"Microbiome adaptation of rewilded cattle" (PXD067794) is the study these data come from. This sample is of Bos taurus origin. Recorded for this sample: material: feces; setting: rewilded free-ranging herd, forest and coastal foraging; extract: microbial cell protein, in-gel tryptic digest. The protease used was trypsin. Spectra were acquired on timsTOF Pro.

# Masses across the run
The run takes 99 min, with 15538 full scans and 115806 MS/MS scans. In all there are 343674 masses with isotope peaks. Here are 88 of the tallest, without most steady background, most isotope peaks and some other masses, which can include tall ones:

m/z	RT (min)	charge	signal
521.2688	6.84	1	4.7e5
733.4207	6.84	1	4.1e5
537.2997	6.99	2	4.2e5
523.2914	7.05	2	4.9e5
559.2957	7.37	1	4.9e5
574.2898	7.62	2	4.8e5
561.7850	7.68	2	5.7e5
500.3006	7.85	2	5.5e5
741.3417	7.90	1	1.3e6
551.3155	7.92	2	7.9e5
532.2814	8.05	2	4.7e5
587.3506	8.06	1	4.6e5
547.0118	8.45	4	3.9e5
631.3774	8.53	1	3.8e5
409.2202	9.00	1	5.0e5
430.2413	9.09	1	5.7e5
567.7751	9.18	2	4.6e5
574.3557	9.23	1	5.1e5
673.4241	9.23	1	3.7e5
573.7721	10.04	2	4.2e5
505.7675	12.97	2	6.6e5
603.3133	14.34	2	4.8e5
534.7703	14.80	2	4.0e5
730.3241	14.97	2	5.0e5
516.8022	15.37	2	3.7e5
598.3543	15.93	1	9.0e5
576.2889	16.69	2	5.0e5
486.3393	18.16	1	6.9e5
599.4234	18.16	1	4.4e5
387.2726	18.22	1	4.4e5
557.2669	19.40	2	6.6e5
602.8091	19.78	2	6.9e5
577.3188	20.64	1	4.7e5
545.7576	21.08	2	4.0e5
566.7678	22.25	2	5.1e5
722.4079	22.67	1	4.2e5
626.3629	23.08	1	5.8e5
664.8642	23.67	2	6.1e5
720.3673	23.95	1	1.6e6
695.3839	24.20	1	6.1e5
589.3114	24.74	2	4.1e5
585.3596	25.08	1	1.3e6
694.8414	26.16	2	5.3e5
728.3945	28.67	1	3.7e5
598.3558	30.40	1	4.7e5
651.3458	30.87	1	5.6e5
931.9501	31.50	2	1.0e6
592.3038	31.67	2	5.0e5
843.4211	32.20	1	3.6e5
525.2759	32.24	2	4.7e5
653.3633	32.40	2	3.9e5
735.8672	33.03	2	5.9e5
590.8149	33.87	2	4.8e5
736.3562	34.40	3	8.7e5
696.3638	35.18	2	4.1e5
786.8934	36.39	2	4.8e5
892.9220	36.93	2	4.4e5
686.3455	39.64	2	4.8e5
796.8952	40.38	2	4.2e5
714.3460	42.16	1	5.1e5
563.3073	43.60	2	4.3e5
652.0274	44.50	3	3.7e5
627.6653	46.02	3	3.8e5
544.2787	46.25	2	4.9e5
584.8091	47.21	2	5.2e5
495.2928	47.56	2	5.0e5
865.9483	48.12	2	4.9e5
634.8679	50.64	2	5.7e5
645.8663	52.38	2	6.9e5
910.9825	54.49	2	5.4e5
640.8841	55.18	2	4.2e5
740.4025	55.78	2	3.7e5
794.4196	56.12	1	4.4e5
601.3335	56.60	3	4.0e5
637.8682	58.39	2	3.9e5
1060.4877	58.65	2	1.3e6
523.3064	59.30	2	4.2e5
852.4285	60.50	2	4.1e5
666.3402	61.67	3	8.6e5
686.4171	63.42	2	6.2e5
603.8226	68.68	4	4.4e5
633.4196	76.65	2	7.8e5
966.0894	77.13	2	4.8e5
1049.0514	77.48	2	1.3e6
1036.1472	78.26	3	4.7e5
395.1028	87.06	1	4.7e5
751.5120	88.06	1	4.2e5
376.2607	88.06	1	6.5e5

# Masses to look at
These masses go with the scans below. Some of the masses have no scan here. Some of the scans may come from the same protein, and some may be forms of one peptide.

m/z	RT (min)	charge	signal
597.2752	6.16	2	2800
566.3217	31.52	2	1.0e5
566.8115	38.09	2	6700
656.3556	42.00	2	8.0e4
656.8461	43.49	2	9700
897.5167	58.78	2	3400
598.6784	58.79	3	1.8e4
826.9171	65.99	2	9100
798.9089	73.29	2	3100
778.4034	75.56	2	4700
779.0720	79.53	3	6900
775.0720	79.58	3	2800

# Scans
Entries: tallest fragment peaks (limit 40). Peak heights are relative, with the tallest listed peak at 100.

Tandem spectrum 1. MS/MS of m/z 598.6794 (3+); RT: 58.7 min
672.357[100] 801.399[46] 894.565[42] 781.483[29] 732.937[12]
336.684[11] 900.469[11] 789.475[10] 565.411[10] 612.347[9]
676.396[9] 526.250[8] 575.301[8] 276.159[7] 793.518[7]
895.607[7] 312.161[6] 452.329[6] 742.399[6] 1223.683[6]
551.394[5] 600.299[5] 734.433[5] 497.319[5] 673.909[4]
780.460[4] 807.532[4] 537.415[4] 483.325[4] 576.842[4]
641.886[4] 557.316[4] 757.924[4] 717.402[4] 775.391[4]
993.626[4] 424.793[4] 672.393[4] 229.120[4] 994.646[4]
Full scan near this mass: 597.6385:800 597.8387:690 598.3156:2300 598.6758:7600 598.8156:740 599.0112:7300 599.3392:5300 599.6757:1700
Peak annotations:
y6 672.357
y7 801.399
b8 894.565
b7 781.483
y13 2+ 732.937
y6 2+ 336.684
y8 900.469
y14 2+ 789.475
y11 2+ 612.347
y12 2+ 676.396
PEGLE internal 526.250
y5 575.301
y2 276.159
y11 1223.683
b9 2+ 497.319
b9 993.626
VE internal 229.120
Best candidate: DTIIKPLLVEPEGLEK (99%)
Source protein: Alpha-2-macroglobulin (A2M, Q7SIH1)

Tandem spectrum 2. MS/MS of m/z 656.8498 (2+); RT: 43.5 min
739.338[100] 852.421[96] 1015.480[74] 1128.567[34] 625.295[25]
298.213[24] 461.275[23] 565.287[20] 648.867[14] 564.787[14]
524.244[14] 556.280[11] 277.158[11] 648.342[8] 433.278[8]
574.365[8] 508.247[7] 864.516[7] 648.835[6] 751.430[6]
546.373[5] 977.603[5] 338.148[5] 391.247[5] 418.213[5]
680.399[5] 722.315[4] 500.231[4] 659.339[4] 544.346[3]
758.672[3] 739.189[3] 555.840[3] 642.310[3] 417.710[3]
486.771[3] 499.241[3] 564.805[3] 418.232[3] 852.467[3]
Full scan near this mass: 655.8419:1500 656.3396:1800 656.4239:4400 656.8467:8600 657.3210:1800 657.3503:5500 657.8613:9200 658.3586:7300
Peak annotations:
y6 739.338
y7 852.421
y8 1015.480
y9 1128.567
y5 625.295
b3 298.213
b4 461.275
y9 2+ 564.787
y4 524.244
y9-NH3 2+ 556.280
parent-NH3 2+ 648.342
a4 433.278
b5 574.365
y8 2+ 508.247
y6-NH3 722.315
y7-H2O 2+ 417.710
y8-H2O 2+ 499.241
Best candidate: AILYLNTGYQ(deam)R (95%)
Source protein: Alpha-2-macroglobulin (A2M, Q7SIH1)

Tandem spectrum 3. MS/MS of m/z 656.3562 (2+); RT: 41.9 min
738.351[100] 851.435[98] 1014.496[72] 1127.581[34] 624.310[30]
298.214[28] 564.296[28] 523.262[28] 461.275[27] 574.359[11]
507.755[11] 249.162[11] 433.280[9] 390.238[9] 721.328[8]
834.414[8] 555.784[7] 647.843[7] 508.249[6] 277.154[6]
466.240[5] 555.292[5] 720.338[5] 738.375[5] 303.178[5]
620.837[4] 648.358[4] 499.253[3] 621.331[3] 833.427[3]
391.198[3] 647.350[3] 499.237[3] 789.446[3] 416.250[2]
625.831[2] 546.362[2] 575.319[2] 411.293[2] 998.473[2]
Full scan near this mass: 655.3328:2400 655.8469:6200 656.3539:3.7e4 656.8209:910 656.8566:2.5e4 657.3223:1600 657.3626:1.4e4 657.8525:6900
Relative to scan 2, this peptide measures about 0.99 Da lighter. The peaks in common include scan 2's b3, b4 and b5. Shifted by that mass: that scan's y4 to 523.262, y5 to 624.310, y6 to 738.351, y7 to 851.435, y8 to 1014.496.
Peak annotations:
y6 738.351
y7 851.435
y8 1014.496
y9 1127.581
y5 624.310
b3 298.214
y9 2+ 564.296
y4 523.262
b4 461.275
b5 574.359
y8 2+ 507.755
a4 433.280
ILY internal 390.238
y6-NH3 721.328
y7-NH3 834.414
y9-NH3 2+ 555.784
parent-NH3 2+ 647.843
LY internal 277.154
y3 466.240
y9-H2O 2+ 555.292
y6-H2O 720.338
y2 303.178
y10 2+ 620.837
y7-H2O 833.427
YLN internal 391.198
parent-H2O 2+ 647.350
y8-NH3 2+ 499.237
b7 789.446
a5 546.362
Best candidate: AILYLNTGYQR (99%)
Source protein: Alpha-2-macroglobulin (A2M, Q7SIH1)

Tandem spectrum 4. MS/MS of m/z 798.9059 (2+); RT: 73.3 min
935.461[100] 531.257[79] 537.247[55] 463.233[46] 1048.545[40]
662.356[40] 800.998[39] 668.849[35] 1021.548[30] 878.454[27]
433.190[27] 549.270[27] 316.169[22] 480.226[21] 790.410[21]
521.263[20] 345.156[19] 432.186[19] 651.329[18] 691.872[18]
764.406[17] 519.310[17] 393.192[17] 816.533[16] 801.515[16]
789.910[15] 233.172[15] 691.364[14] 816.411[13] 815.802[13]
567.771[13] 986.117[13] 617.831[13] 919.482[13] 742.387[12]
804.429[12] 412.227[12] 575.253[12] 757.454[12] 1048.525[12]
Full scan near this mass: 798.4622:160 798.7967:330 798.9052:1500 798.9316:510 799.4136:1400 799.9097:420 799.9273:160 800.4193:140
Peak annotations:
y9 935.461
b5-H2O 531.257
y5 537.247
y10 1048.545
b6 662.356
y8 878.454
b5 549.270
y4 480.226
parent-H2O 2+ 13C 790.410
b3-H2O 345.156
b4-H2O 432.186
y13 2+ 13C 691.872
y3 393.192
parent-H2O 2+ 789.910
y13 2+ 691.364
y12 2+ 617.831
Best candidate: (cam)-ASFSVLGDILGSAM(ox)R (65%)
Source protein: Alpha-2-macroglobulin (A2M, Q7SIH1), if the peptide is right

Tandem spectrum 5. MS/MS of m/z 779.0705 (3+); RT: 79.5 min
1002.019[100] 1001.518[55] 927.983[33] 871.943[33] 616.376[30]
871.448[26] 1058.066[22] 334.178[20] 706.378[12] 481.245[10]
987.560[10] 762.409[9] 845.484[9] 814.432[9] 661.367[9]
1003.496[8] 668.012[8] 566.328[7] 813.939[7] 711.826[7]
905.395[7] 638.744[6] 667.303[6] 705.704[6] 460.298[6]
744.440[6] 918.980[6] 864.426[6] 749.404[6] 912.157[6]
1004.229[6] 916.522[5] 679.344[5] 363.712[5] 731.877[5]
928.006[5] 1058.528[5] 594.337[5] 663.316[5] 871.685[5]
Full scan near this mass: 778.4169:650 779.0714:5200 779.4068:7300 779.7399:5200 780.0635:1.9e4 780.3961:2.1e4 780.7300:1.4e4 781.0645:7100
Peak annotations:
y17 2+ 13C 1002.019
y17 2+ 1001.518
y16 2+ 927.983
y15 2+ 13C 871.943
y15 2+ 871.448
y18 2+ 1058.066
b3 334.178
b4 481.245
y6 762.409
y5 661.367
y17 3+ 668.012
y14 2+ 813.939
y16-H2O 2+ 918.980
y13 2+ 749.404
b5 594.337
Best candidate: GYIFIDEAHITEALTW(ox)LAQK (35%)
Source protein: Alpha-2-macroglobulin (A2M, Q7SIH1), if the peptide is right

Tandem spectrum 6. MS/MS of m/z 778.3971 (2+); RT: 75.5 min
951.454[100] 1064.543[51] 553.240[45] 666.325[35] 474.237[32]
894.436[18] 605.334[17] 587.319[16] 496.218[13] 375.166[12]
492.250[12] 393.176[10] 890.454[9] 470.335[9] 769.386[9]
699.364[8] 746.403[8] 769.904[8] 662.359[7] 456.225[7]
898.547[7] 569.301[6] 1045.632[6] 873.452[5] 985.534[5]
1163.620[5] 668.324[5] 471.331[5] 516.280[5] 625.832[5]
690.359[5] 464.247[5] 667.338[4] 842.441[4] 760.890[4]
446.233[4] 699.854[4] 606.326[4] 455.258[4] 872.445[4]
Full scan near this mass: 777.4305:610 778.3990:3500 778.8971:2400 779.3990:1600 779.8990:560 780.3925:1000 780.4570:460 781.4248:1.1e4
Peak annotations:
y9 951.454
y10 1064.543
y5 553.240
y6 666.325
b5-H2O 474.237
y8 894.436
b6 605.334
b6-H2O 587.319
y4 496.218
b4-H2O 375.166
b5 492.250
b4 393.176
b9 890.454
parent-H2O 2+ 769.386
y13 2+ 699.364
b7 662.359
b10-H2O 985.534
y11 1163.620
y12 2+ 625.832
y13-H2O 2+ 690.359
b9-H2O 872.445
Best candidate: ASFSVLGDILGSAM(diox)R (85%)
Source protein: Alpha-2-macroglobulin (A2M, Q7SIH1)

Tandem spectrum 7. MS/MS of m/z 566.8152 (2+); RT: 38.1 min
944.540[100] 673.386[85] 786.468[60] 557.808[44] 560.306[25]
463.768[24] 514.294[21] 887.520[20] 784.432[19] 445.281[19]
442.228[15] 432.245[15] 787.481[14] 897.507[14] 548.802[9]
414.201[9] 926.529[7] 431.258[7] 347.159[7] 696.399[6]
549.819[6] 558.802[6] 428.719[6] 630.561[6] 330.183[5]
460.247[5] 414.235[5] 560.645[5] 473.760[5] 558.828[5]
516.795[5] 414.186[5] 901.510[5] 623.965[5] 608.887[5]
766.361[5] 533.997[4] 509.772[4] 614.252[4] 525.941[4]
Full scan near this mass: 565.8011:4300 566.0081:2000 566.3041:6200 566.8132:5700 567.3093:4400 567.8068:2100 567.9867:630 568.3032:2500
Peak annotations:
y9 944.540
y6 673.386
y7 786.468
parent-H2O 2+ 557.808
y5 560.306
y9-H2O 2+ 463.768
y10-H2O 2+ 514.294
y8 887.520
y4 445.281
b5-H2O 442.228
a5 432.245
LN(deam)NA internal 414.201
y9-H2O 926.529
b4 347.159
b5 460.247
Best candidate: STGTLLN(deam)NAIK (90%); or STGTLLNN(deam)AIK (5%)
Localization is not certain.
Source protein: Alpha-2-macroglobulin (A2M, Q7SIH1)

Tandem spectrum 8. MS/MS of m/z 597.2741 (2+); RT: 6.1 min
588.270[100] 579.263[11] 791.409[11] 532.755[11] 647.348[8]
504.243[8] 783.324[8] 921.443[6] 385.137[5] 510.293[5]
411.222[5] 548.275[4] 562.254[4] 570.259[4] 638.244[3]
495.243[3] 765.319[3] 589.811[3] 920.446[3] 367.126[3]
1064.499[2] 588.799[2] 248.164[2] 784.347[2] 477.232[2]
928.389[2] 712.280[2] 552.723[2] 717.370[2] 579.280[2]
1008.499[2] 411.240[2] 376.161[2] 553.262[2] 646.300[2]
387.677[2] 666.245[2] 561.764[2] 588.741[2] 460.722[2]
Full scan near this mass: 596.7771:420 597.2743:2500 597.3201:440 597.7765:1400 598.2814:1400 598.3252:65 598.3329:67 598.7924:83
Peak annotations:
parent-H2O 2+ 588.270
y7 791.409
y10 2+ 532.755
y5 647.348
y9 2+ 504.243
b8 783.324
b4-H2O 385.137
y4 510.293
y3 411.222
y9-H2O 2+ 495.243
b8-H2O 765.319
y8 920.446
y10 1064.499
y2 248.164
b9-H2O 928.389
y6-NH3 717.370
b7-H2O 666.245
y8 2+ 460.722
Best candidate: EGSQ(deam)GSHVYTK (99%)
Source protein: Alpha-2-macroglobulin (A2M, Q7SIH1)

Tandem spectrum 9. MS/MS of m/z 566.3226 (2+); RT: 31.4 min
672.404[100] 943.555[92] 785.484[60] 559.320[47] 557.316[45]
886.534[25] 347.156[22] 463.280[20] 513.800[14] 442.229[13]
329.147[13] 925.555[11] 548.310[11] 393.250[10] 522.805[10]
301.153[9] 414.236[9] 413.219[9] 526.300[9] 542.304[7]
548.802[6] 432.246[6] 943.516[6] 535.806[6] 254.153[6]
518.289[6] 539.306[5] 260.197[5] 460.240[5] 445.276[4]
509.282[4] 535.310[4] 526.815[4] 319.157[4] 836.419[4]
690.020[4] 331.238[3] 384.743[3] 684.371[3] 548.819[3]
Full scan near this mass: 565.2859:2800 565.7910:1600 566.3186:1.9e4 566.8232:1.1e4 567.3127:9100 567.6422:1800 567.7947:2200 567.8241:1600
Compared with scan 7, the neutral mass is about 0.99 Da lighter. Recurring here: scan 7's b4, b5 and y4. Moved by the same mass: that scan's y5 to 559.320, y6 to 672.404, y7 to 785.484, y8 to 886.534, y9 to 943.555.
Peak annotations:
y6 672.404
y9 943.555
y7 785.484
y5 559.320
parent-H2O 2+ 557.316
y8 886.534
b4 347.156
y9-H2O 2+ 463.280
y10-H2O 2+ 513.800
b5-H2O 442.229
b4-H2O 329.147
y7 2+ 393.250
y10 2+ 522.805
a5 432.246
y2 260.197
b5 460.240
y4 445.276
Best candidate: STGTLLNNAIK (99%)
Source protein: Alpha-2-macroglobulin (A2M, Q7SIH1)

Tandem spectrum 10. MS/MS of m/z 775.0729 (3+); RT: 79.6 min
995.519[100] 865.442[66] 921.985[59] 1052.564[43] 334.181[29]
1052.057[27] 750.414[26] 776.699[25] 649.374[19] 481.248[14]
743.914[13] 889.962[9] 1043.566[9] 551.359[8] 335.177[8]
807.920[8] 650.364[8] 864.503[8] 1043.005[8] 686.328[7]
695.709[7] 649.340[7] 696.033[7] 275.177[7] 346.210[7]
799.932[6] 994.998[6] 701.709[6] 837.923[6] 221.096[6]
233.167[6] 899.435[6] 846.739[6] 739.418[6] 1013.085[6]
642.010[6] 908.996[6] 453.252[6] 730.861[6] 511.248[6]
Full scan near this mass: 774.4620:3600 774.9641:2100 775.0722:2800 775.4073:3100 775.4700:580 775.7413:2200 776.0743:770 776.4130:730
Peak annotations:
y17 2+ 995.519
y15 2+ 865.442
y16 2+ 921.985
y18 2+ 13C 1052.564
b3 334.181
y18 2+ 1052.057
y6 750.414
y5 649.374
b4 481.248
y18-NH3 2+ 1043.566
y14 2+ 807.920
b12-H2O 2+ 686.328
y3 346.210
y18 3+ 701.709
b15 2+ 837.923
b2 221.096
a4 453.252
b13 2+ 730.861
Best candidate: GYIFIDEAHITEALTW(kyn)LAQK (40%)
Source protein: Alpha-2-macroglobulin (A2M, Q7SIH1), if the peptide is right

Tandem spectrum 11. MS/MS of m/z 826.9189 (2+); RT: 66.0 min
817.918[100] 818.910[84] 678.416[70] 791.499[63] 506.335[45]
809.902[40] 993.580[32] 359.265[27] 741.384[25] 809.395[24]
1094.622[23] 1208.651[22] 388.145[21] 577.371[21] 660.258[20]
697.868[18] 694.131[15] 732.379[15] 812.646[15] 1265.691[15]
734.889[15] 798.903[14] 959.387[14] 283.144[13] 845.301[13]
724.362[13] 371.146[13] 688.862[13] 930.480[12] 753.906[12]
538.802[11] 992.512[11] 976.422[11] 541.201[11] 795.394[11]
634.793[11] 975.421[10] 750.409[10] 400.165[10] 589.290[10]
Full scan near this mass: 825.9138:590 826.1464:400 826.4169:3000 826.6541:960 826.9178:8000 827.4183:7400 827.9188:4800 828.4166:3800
Peak annotations:
parent-H2O 2+ 817.918
y6 678.416
y7 791.499
y4 506.335
y8 993.580
y3 359.265
y13 2+ 741.384
y9 1094.622
y10 1208.651
b4 388.145
y5 577.371
b7 660.258
y12 2+ 697.868
y13-H2O 2+ 732.379
y11 1265.691
b8-NH3 845.301
y12-H2O 2+ 688.862
y9-H2O 2+ 538.802
b9 13C 976.422
b6-H2O 541.201
b9 975.421
Best candidate: GNSEGNTW(ox)LTAFVLK (90%)
Source protein: Alpha-2-macroglobulin (A2M, Q7SIH1)

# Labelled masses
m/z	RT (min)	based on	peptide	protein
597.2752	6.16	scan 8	EGSQ(deam)GSHVYTK	A2M
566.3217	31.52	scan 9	STGTLLNNAIK	A2M
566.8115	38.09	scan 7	STGTLLN(deam)NAIK (site uncertain)	A2M
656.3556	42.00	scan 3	AILYLNTGYQR	A2M
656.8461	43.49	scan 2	AILYLNTGYQ(deam)R	A2M
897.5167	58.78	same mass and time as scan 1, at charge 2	DTIIKPLLVEPEGLEK	A2M
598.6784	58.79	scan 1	DTIIKPLLVEPEGLEK	A2M
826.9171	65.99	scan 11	GNSEGNTW(ox)LTAFVLK	A2M
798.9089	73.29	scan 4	(cam)-ASFSVLGDILGSAM(ox)R (uncertain)	A2M, if the peptide is right
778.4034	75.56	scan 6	ASFSVLGDILGSAM(diox)R	A2M
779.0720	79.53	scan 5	GYIFIDEAHITEALTW(ox)LAQK (only a guess)	A2M, if the peptide is right
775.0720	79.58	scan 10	GYIFIDEAHITEALTW(kyn)LAQK (only a guess)	A2M, if the peptide is right

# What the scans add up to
- Scans 1, 2, 3, 6, 7, 8, 9 and 11: 6 peptides of Alpha-2-macroglobulin (A2M, Q7SIH1). These scans cover residues 898-913, 983-997, 1041-1051, 1070-1084, 1119-1129 and 1174-1184 of its 1510 residues. Scans 4, 5 and 10 may belong here too.